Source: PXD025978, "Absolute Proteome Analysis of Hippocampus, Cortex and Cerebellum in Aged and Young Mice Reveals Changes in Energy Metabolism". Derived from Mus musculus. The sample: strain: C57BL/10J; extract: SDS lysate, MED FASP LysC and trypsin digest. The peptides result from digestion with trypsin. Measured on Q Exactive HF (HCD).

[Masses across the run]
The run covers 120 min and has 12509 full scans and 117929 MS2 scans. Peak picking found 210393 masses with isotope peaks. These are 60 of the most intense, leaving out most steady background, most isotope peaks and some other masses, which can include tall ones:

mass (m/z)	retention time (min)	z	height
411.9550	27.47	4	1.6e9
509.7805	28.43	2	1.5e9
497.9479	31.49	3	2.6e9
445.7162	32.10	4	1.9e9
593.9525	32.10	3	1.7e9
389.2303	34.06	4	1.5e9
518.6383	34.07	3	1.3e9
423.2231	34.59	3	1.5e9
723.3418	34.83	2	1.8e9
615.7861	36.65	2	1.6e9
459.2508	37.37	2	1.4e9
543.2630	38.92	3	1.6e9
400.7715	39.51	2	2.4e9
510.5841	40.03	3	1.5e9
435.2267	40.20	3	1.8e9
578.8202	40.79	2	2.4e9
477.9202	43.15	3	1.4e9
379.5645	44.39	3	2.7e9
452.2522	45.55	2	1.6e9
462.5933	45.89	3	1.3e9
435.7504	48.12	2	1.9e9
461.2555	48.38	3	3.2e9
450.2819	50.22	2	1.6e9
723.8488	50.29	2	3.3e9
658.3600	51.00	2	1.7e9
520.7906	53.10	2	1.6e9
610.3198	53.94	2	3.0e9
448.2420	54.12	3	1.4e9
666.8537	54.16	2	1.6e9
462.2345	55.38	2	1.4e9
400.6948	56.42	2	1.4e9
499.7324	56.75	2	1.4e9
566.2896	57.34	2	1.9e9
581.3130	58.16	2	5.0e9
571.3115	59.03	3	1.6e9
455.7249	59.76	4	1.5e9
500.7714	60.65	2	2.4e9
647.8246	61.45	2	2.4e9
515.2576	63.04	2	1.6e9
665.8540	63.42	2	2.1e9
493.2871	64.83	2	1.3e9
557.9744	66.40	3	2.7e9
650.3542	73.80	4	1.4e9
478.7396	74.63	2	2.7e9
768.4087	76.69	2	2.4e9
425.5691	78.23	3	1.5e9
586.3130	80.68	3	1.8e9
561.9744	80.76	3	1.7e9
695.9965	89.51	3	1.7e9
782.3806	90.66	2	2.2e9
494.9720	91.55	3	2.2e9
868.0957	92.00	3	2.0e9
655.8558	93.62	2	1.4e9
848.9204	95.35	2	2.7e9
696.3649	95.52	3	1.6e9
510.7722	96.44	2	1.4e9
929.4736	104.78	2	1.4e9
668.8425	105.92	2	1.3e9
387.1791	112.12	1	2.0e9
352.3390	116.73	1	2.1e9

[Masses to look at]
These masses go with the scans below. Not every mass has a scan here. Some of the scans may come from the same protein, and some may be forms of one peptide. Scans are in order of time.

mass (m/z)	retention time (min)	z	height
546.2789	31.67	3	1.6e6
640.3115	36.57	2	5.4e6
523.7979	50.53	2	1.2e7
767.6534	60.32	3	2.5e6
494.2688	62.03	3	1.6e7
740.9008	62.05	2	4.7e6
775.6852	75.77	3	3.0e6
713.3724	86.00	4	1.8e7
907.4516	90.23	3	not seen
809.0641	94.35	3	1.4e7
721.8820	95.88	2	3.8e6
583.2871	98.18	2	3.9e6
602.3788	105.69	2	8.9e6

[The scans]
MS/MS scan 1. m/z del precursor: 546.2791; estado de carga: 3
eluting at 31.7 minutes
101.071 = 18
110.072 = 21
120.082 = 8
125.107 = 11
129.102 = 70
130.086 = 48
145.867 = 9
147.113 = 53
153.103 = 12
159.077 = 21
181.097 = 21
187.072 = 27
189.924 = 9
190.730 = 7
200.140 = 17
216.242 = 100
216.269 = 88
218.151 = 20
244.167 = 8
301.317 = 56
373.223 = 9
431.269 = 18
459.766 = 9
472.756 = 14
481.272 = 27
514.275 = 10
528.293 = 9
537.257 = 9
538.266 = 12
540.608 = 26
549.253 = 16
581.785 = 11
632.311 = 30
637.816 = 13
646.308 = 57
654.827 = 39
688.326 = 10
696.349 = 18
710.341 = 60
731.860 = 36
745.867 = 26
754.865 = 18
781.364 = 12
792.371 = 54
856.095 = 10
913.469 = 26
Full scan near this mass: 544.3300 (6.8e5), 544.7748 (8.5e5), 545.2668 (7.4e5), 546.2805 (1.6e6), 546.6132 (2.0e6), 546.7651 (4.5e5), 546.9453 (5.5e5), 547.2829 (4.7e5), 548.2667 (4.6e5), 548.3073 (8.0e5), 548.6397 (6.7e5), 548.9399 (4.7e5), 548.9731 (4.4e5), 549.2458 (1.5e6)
Peak labels: no assignments
Matches: no peptide assigned

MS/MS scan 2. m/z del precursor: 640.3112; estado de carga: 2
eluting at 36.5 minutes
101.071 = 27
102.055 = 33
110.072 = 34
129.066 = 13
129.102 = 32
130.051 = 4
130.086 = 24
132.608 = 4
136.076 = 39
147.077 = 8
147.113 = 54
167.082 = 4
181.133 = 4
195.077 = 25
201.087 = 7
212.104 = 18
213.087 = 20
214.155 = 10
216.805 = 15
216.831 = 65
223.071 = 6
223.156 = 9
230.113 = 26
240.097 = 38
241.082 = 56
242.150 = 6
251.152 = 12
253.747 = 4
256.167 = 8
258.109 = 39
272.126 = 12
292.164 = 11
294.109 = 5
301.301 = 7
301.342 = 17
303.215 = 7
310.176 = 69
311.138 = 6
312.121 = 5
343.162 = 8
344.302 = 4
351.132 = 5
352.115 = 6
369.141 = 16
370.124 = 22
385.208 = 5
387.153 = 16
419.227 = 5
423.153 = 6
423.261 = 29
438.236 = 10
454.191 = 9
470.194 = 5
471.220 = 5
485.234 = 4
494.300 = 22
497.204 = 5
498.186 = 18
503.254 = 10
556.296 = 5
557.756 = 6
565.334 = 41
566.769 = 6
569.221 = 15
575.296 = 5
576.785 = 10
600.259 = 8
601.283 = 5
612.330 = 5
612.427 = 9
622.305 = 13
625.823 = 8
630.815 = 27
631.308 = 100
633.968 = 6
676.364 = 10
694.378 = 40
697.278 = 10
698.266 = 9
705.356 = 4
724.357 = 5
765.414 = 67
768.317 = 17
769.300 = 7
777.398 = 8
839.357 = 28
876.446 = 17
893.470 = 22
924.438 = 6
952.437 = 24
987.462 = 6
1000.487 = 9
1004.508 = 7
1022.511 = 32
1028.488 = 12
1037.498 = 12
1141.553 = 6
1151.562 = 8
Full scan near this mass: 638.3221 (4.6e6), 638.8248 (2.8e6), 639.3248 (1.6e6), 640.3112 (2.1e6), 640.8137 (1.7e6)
Peak labels: y1 at 147.113, y2 at 310.176, y3 at 423.261, y4 at 494.300, y5 at 565.334, y6 at 694.378, y7 at 765.414, y8 at 893.470, y9 at 1022.511, y10 at 1151.562, b2 at 258.109, b3 at 387.153, y1-18 at 129.102, y1-17 at 130.086, y2-18 at 292.164, y6-18 at 676.364, y8-17 at 876.446, y8-18(2+) at 438.236, y9-18 at 1004.508, y9-17(2+) at 503.254, b2-18 at 240.097, b2-17 at 241.082, b3-18 at 369.141, b3-17 at 370.124, b4-18 at 497.204, b4-17 at 498.186, b5-17 at 569.221, b6-18 at 697.278, b6-17 at 698.266, b7-18 at 768.317, b7-17 at 769.300, b8-18 at 839.357, b9-18 at 952.437, a1 at 101.071, a2 at 230.113, precursor-18(2+) at 631.308, int AE at 201.087, int AAL at 256.167, int AEA at 272.126, int AEAA at 343.162, int EAAL at 385.208, int AALY at 419.227, immonium E at 102.055, immonium Y at 136.076
Matches:
1. QEEQAEAALYK [99%]

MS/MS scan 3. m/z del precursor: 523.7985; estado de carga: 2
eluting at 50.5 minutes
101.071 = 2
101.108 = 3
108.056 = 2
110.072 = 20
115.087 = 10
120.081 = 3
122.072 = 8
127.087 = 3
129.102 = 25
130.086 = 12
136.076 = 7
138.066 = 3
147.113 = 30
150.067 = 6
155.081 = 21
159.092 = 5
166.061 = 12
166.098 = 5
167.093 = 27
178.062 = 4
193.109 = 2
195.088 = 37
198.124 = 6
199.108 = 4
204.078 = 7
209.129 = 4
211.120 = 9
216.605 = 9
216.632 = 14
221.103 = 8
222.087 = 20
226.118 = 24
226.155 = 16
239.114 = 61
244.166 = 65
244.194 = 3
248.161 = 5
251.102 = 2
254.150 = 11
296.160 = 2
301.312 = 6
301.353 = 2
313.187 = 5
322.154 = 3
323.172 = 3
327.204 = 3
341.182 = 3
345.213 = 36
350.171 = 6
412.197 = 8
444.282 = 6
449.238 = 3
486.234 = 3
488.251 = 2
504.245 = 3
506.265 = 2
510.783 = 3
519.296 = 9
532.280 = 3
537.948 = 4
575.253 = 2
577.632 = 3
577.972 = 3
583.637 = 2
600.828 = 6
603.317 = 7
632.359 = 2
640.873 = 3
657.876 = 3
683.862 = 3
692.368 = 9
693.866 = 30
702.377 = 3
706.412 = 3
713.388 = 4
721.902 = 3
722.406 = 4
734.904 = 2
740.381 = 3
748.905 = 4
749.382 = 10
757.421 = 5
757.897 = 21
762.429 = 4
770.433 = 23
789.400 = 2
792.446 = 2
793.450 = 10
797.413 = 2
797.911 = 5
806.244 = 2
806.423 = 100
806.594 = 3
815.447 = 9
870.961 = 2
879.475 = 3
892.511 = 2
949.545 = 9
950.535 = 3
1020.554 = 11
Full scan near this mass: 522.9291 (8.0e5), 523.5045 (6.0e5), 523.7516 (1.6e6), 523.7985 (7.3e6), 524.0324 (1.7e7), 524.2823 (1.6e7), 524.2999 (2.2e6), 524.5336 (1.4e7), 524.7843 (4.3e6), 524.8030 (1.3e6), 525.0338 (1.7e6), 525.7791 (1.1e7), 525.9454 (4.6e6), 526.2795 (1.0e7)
Peak labels: y1 at 147.113, y2 at 248.161, y3 at 345.213, y4 at 444.282, y6 at 706.412, y7 at 793.450, y8 at 892.511, b2 at 155.081, b3 at 254.150, b4 at 341.182, b5 at 504.245, b6 at 603.317, b7 at 702.377, y1-18 at 129.102, y1-17 at 130.086, y3-18 at 327.204, b4-18 at 323.172, b5-18 at 486.234, a2 at 127.087, a3 at 226.155, a4 at 313.187, int VSY at 350.171, int VSYV at 449.238, immonium K at 101.108, immonium Y at 136.076
Matches:
1. PGVSYVVPTK [99%]

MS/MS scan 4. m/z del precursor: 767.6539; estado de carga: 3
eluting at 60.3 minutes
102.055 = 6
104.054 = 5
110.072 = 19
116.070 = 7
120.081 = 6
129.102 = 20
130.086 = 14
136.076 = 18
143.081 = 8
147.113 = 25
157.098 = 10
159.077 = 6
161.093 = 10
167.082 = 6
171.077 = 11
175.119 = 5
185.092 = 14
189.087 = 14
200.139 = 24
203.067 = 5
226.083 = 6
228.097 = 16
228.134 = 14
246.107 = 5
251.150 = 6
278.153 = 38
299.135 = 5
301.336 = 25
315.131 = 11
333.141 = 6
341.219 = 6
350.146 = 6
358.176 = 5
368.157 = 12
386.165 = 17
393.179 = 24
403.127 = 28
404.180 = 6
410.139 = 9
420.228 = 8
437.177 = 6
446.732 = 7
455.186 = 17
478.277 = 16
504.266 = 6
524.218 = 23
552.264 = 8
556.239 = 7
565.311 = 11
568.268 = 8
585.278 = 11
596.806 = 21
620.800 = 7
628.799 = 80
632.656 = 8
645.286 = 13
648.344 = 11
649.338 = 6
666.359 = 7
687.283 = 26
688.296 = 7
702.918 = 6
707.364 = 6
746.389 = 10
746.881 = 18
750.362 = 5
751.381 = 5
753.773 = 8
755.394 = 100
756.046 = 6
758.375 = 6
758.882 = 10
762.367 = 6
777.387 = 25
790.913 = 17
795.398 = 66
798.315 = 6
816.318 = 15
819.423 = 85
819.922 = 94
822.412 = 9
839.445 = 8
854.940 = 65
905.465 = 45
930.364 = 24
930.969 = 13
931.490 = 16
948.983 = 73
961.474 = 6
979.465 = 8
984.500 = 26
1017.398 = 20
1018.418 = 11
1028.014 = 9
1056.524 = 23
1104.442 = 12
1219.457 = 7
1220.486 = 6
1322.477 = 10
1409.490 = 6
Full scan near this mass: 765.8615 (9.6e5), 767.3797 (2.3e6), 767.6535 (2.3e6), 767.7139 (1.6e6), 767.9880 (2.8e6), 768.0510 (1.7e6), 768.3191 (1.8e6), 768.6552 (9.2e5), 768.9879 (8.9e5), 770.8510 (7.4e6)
Peak labels: y1 at 147.113, y2 at 278.153, y3 at 393.179, y4 at 524.218, y5 at 687.283, y6 at 816.318, y7 at 930.364, y8 at 1017.398, y9 at 1104.442, y10 at 1219.457, y11 at 1322.477, y12 at 1409.490, y13(2+) at 753.773, b2 at 228.134, b3 at 341.219, b4 at 478.277, b5 at 565.311, b6 at 666.359, b7 at 795.398, b8(2+) at 446.732, b9 at 979.465, y1-18 at 129.102, y1-17 at 130.086, y6-18 at 798.315, b6-18 at 648.344, b6-17 at 649.338, b7-18 at 777.387, b9-18 at 961.474, a2 at 200.139, int PSCD at 403.127, int YMD at 410.139, int HSTE at 455.186, immonium E at 102.055, immonium M at 104.054, immonium H at 110.072, immonium Y at 136.076
Matches:
1. NLLHSTEPSCDSSNEYMDMK [99%]

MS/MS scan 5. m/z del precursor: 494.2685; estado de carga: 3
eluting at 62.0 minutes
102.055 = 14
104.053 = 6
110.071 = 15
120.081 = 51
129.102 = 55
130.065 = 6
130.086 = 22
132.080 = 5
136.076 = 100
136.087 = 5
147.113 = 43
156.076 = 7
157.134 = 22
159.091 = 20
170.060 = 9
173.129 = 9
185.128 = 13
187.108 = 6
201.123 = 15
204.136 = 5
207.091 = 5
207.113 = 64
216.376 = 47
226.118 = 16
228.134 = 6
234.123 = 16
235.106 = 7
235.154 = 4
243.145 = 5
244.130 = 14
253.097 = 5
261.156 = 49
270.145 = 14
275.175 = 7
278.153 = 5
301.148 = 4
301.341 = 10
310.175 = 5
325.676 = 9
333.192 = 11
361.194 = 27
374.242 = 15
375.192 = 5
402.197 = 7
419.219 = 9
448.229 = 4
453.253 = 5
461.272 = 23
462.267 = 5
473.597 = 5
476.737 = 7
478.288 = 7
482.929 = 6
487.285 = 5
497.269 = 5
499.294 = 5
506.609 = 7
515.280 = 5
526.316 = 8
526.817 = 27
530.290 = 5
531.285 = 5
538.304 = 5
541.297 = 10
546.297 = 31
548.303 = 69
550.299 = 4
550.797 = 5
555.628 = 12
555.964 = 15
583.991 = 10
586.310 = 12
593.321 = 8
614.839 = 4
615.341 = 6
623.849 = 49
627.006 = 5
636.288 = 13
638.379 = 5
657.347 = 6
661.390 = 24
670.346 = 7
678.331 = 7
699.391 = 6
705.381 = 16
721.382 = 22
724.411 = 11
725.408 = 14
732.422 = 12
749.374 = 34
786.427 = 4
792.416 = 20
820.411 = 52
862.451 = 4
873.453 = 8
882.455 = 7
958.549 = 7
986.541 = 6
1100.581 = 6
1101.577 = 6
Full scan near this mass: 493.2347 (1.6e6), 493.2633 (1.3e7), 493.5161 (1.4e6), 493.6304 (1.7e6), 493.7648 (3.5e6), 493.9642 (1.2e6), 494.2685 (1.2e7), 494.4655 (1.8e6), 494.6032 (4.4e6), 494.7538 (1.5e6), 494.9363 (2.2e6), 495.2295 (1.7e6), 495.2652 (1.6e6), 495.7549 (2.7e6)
Peak labels: y1 at 147.113, y2 at 261.156, y3 at 374.242, y4 at 461.272, y5 at 548.303, y6 at 661.390, y7 at 732.422, y12(2+) at 623.849, y13(2+) at 705.381, b2 at 235.106, b4 at 448.229, b6 at 636.288, b7 at 749.374, b7(2+) at 375.192, b8 at 820.411, y1-18 at 129.102, y1-17 at 130.086, y2-18 at 243.145, y2-17 at 244.130, y5-18 at 530.290, y12-18(2+) at 614.839, y12-17(2+) at 615.341, b8-17(2+) at 402.197, a2 at 207.113, a7 at 721.382, a8 at 792.416, int LA-28 at 157.134, int LS-28 at 173.129, int LA at 185.128, int LS at 201.123, int LN at 228.134, immonium M at 104.053, immonium Y at 136.076
Matches:
1. AYGRMGLALSSLNK [99%]

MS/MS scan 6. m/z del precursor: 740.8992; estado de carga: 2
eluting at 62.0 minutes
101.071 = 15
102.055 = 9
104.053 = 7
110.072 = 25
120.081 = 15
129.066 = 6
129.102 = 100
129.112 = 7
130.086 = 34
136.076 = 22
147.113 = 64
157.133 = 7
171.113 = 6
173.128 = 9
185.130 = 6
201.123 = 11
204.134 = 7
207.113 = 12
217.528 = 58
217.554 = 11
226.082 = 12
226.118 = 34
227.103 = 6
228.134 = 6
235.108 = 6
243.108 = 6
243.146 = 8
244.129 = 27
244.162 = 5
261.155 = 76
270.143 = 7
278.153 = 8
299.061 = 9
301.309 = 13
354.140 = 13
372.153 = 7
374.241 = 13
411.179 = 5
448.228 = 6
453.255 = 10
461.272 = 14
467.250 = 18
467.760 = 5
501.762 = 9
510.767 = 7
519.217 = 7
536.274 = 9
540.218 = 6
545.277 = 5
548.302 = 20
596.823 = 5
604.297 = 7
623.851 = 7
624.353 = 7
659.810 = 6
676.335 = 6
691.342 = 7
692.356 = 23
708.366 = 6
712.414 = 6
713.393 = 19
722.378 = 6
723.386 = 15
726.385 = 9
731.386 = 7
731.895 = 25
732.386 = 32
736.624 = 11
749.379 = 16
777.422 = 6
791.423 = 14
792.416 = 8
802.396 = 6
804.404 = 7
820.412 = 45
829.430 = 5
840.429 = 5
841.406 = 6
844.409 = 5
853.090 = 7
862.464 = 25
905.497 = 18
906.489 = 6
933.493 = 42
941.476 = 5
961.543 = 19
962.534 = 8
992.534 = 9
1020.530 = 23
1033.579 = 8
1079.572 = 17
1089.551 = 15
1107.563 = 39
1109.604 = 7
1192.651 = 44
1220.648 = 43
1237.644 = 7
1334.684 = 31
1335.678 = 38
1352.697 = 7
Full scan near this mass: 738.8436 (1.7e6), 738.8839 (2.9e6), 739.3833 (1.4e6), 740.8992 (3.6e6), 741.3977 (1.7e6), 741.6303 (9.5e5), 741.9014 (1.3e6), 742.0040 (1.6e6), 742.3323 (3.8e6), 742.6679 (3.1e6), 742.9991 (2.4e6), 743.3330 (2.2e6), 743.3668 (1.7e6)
Same neutral mass as scan 5, at another charge and at about the same time. The peaks in common include scan 5's b7, b8, y1, y2, y3, y4, y5 and y12(2+).
Peak labels: y1 at 147.113, y2 at 261.155, y3 at 374.241, y4 at 461.272, y5 at 548.302, y10 at 1033.579, y12(2+) at 623.851, b2 at 235.108, b4 at 448.228, b7 at 749.379, b8 at 820.412, b9 at 933.493, b9(2+) at 467.250, b10 at 1020.530, b10(2+) at 510.767, b11 at 1107.563, b12 at 1220.648, b13 at 1334.684, y1-18 at 129.102, y1-17 at 130.086, y2-18 at 243.146, y2-17 at 244.129, b8-18 at 802.396, b10-18(2+) at 501.762, b11-18 at 1089.551, b11-18(2+) at 545.277, a2 at 207.113, a8 at 792.416, a9 at 905.497, a10 at 992.534, a11 at 1079.572, a12 at 1192.651, precursor-18(2+) at 731.895, precursor-17(2+) at 732.386, int LA-28 at 157.133, int GL at 171.113, int LS-28 at 173.128, int LA at 185.130, int LS at 201.123, int LN at 228.134, immonium M at 104.053, immonium R at 129.112, immonium Y at 136.076, y12(2+) M+1 at 624.353, b13 M+1 at 1335.678
Matches:
1. AYGRMGLALSSLNK [99%]

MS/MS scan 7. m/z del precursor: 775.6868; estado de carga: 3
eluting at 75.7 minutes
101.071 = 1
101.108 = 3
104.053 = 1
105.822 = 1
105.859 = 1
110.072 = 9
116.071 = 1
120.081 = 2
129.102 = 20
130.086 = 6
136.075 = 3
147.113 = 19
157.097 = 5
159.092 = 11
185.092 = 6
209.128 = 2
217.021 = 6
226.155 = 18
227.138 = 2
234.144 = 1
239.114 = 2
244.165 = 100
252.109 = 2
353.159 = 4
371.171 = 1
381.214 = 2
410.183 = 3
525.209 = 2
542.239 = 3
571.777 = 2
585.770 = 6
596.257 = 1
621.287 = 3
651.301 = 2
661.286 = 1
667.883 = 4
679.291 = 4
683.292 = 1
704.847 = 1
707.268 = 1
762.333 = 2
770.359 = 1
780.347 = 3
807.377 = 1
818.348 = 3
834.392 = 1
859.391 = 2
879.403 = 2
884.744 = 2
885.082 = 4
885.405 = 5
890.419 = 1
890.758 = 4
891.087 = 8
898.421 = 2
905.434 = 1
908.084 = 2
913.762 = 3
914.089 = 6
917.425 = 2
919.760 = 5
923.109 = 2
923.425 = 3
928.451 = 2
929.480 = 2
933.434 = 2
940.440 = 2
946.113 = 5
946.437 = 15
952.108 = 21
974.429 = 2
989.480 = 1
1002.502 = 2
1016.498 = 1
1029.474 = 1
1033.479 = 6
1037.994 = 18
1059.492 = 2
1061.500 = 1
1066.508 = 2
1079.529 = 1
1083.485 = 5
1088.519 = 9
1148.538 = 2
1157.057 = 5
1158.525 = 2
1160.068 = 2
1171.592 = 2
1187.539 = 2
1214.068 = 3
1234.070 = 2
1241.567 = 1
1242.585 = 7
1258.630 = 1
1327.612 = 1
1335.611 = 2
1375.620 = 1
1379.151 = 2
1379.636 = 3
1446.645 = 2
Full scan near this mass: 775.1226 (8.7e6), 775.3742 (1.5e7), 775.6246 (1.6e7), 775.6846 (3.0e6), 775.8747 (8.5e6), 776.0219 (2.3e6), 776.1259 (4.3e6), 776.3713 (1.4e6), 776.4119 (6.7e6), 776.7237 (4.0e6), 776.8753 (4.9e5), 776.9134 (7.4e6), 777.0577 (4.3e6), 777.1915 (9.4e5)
Peak labels: y1 at 147.113, y9 at 1083.485, y9(2+) at 542.239, b5 at 621.287, b7 at 807.377, b9 at 1033.479, b10(2+) at 585.770, b11 at 1241.567, b17(2+) at 974.429, y1-18 at 129.102, y1-17 at 130.086, immonium K at 101.108, immonium M at 104.053, immonium H at 110.072, immonium F at 120.081, immonium Y at 136.075
Matches:
1. EGFRMVSPEHAPAEMYDVMK picked at isotope +1 [65%]
2. anything else [35%]

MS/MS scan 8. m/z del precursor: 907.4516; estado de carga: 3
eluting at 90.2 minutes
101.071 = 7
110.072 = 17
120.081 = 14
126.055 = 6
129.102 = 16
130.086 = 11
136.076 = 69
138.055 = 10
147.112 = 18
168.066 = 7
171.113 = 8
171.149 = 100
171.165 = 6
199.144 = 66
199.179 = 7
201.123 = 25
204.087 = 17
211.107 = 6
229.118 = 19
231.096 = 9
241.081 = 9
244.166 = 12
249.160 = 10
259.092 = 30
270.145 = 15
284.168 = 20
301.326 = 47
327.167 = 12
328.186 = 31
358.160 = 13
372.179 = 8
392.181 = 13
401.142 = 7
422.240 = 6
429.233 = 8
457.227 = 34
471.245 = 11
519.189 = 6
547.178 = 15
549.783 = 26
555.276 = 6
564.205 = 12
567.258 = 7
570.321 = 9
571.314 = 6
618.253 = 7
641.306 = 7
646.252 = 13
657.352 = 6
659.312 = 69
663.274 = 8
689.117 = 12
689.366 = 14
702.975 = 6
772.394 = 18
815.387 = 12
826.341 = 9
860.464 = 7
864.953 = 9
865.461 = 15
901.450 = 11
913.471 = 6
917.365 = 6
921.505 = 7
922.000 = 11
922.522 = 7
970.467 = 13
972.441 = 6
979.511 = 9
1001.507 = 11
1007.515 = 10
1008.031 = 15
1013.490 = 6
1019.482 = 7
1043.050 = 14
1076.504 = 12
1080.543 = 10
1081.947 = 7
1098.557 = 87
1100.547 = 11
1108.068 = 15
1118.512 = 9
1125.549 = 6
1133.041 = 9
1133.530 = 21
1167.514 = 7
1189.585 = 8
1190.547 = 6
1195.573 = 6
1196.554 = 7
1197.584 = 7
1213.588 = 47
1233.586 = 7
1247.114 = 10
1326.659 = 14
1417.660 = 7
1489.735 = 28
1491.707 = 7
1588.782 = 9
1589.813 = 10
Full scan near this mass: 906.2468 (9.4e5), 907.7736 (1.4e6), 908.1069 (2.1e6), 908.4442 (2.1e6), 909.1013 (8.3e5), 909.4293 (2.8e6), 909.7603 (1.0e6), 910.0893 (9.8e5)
Peak labels: y1 at 147.112, y2 at 284.168, y5 at 659.312, y6 at 772.394, y8 at 1001.507, y9 at 1098.557, y9(2+) at 549.783, y10 at 1213.588, y11 at 1326.659, y12 at 1489.735, y13 at 1588.782, b2 at 199.144, b3 at 328.186, b4 at 457.227, b5 at 570.321, y1-18 at 129.102, y1-17 at 130.086, y5-18 at 641.306, y9-18 at 1080.543, y10-18 at 1195.573, y10-17 at 1196.554, a2 at 171.149, a4 at 429.233, precursor-18(3+) at 901.450, int VE-28 at 201.123, int VE-18 at 211.107, int VE at 229.118, int EE-28 at 231.096, int EE-18 at 241.081, int EE at 259.092, int PTQ at 327.167, int VEE at 358.160, int YID at 392.181, int VEEI at 471.245, immonium Q at 101.071, immonium H at 110.072, immonium Y at 136.076
Matches:
1. VVEEINGNNYVYIDPTQLPYDHK [90%]

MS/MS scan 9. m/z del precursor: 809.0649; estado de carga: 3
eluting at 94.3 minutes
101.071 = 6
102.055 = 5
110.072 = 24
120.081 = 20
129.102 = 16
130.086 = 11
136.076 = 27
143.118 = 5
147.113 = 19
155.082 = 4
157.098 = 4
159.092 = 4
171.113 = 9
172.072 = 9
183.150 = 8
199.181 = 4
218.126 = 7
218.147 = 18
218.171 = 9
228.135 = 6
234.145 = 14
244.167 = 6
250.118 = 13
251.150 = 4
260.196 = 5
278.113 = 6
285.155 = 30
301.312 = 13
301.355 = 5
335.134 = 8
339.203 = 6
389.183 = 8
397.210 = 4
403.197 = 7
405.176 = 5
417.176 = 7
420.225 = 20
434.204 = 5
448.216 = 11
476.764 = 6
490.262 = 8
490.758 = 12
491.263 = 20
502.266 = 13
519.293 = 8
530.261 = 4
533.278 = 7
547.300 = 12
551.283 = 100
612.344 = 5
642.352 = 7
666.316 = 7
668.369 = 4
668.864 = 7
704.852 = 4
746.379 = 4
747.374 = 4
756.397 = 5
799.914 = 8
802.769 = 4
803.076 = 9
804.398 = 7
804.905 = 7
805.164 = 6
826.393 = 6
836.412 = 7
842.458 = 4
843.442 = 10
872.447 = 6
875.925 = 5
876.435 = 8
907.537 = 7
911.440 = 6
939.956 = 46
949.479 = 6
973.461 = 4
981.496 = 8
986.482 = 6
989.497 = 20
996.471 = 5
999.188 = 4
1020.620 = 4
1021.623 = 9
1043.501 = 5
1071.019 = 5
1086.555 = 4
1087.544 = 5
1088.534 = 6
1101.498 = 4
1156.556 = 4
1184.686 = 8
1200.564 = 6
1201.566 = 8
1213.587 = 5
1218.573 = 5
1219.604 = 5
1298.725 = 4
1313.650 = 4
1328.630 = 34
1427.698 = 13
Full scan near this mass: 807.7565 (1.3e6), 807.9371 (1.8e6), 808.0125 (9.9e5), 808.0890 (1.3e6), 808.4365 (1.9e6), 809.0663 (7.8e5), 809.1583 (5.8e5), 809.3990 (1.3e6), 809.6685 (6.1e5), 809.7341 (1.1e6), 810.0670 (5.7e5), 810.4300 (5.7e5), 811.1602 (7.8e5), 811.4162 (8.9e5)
Peak labels: y1 at 147.113, y2 at 234.145, y3 at 397.210, y5 at 551.283, y6 at 666.316, y8 at 836.412, y13(2+) at 704.852, y15(2+) at 826.393, y16(2+) at 875.925, y17(2+) at 911.440, y18(2+) at 939.956, y19(2+) at 989.497, y20(2+) at 1071.019, y22(2+) at 1156.556, b2 at 171.113, b3 at 285.155, b4 at 448.216, b19(2+) at 986.482, y1-18 at 129.102, y1-17 at 130.086, y5-18 at 533.278, y10-17(2+) at 502.266, b5-17 at 530.261, b8-18 at 756.397, a2 at 143.118, a4 at 420.225, int VGA at 228.135, int GNY at 335.134, int PGYS at 405.176, int GNYV at 434.204, immonium Q at 101.071, immonium E at 102.055, immonium Y at 136.076
Matches:
1. LGNYVGAVQDCERAIGIDPGYSK [99%]

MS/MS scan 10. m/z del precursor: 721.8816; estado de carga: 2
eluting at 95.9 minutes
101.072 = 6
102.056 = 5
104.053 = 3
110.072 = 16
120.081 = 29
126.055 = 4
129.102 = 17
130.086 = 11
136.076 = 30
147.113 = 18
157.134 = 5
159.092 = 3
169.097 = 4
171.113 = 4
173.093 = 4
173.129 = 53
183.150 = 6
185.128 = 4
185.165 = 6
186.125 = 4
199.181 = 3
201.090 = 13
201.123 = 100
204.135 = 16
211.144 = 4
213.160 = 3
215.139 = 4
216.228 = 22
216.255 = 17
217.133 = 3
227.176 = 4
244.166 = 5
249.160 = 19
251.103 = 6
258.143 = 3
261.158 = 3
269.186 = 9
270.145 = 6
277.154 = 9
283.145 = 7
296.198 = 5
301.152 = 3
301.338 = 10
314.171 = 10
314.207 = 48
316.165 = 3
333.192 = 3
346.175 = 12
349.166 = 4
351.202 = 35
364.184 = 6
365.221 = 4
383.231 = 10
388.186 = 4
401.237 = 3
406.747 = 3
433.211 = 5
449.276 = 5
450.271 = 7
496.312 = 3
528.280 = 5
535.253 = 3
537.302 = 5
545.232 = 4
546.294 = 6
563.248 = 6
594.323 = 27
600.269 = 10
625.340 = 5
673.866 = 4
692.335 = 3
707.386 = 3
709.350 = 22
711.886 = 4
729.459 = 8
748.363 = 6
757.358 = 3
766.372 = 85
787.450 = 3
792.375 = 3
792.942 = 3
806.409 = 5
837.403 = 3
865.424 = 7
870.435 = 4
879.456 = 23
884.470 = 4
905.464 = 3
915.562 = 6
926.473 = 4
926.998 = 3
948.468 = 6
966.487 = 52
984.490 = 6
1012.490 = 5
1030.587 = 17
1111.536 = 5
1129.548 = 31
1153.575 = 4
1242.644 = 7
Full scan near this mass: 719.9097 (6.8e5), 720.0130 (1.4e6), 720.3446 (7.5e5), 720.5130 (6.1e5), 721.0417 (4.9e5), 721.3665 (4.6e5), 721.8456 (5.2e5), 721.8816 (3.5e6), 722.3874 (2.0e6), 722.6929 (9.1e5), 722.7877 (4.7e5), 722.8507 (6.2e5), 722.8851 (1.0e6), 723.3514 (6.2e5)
Peak labels: no assignments
Matches: none found

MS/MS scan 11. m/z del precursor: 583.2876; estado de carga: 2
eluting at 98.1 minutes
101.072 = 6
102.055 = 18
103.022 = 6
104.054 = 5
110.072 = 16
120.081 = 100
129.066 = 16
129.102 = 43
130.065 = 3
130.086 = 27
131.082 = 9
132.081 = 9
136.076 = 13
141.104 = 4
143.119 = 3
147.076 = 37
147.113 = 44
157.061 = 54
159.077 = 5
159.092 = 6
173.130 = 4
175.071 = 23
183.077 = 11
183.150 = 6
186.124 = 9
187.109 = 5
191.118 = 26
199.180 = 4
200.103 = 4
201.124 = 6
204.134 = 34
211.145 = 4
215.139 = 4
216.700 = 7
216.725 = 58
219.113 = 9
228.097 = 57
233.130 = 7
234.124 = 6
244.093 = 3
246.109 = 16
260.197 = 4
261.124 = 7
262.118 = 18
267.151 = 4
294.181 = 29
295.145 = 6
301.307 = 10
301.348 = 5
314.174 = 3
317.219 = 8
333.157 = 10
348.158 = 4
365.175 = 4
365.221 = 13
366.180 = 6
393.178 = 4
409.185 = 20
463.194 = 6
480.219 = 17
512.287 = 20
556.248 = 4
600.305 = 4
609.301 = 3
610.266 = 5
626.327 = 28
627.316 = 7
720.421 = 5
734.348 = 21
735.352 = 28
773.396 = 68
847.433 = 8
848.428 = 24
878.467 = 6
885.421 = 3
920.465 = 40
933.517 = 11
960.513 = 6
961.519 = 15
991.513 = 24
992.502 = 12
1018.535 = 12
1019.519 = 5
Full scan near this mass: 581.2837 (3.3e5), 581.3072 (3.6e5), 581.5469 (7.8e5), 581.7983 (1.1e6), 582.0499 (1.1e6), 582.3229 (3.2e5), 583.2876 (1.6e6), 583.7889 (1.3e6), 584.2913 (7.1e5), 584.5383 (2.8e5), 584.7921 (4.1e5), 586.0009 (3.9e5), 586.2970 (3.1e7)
Peak labels: y1 at 147.113, y2 at 294.181, y3 at 365.221, y4 at 512.287, y5 at 626.327, y6 at 773.396, y7 at 920.465, y8 at 991.513, b2 at 175.071, b3 at 246.109, b4 at 393.178, y1-18 at 129.102, y1-17 at 130.086, y5-17 at 609.301, b2-18 at 157.061, b3-18 at 228.097, a2 at 147.076, int SA-28 at 131.082, int SA at 159.077, int AF-28 at 191.118, int AF at 219.113, int FN-28 at 234.124, int FN at 262.118, int FF-28 at 267.151, int FF at 295.145, int NFA at 333.157, int AFF at 366.180, int FFN at 409.185, immonium F at 120.081
Matches:
1. SSAFFNFAFK [99%]

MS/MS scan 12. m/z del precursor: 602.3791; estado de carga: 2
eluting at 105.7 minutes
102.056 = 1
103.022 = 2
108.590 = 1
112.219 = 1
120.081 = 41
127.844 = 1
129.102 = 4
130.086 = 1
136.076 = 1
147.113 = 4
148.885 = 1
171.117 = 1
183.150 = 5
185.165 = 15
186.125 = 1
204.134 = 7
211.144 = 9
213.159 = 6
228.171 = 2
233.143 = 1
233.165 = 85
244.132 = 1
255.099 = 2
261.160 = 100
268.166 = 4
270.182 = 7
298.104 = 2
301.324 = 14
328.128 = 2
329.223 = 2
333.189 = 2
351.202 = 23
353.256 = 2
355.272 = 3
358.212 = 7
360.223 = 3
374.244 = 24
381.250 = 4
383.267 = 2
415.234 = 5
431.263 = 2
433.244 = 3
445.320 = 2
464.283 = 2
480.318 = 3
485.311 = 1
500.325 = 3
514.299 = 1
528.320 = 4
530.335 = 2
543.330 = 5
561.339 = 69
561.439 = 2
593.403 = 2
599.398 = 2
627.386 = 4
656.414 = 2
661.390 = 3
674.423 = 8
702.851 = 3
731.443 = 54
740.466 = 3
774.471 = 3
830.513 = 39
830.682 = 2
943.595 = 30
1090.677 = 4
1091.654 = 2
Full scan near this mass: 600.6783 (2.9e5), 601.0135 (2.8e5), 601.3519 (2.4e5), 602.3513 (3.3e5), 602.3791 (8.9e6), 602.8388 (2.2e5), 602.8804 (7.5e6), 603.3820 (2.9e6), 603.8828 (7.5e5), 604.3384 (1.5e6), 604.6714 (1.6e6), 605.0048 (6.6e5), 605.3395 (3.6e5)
Peak labels: y1 at 147.113, y2 at 204.134, y3 at 351.202, y4 at 464.283, y5 at 561.339, y6 at 674.423, y7 at 731.443, y8 at 830.513, y9 at 943.595, b2 at 261.160, b3 at 374.244, b5 at 530.335, b7 at 740.466, y1-18 at 129.102, y1-17 at 130.086, y2-18 at 186.125, y3-18 at 333.189, a2 at 233.165, int LP-28 at 183.150, int LV-28 at 185.165, int LP at 211.144, int LV at 213.159, int GLP at 268.166, int LVG at 270.182, int PLF at 358.212, int GLPL at 381.250, int LVGL at 383.267, int PLFG at 415.234, immonium F at 120.081
Matches:
1. LFLVGLPLFGK [99%]

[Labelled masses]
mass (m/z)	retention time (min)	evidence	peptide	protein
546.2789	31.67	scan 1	unknown	-
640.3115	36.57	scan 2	QEEQAEAALYK	Kit
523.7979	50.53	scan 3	PGVSYVVPTK	Kit
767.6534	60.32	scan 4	NLLHSTEPSCDSSNEYMDMK	Kit
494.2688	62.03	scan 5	AYGRMGLALSSLNK	Sgta
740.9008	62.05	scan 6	AYGRMGLALSSLNK	Sgta
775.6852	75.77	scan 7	EGFRMVSPEHAPAEMYDVMK picked at isotope +1 (uncertain)	Kit, if the peptide is right
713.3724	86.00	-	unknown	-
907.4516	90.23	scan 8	VVEEINGNNYVYIDPTQLPYDHK	Kit
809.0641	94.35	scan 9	LGNYVGAVQDCERAIGIDPGYSK	Sgta
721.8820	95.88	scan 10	unknown	-
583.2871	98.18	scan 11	SSAFFNFAFK	Kit
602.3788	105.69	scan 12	LFLVGLPLFGK	Kit

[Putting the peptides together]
- Scans 2, 3, 4, 8, 11 and 12: 6 peptides of Mast/stem cell growth factor receptor Kit (Kit, P05532). These scans cover residues 118-128, 503-512, 562-584 and 697-737 of its 979 residues. Scan 7 may belong here too.
- Scans 5, 6 and 9: 2 peptides of Small glutamine-rich tetratricopeptide repeat-containing protein alpha (Sgta, Q8BJU0). These scans cover residues 139-175 of its 315 residues.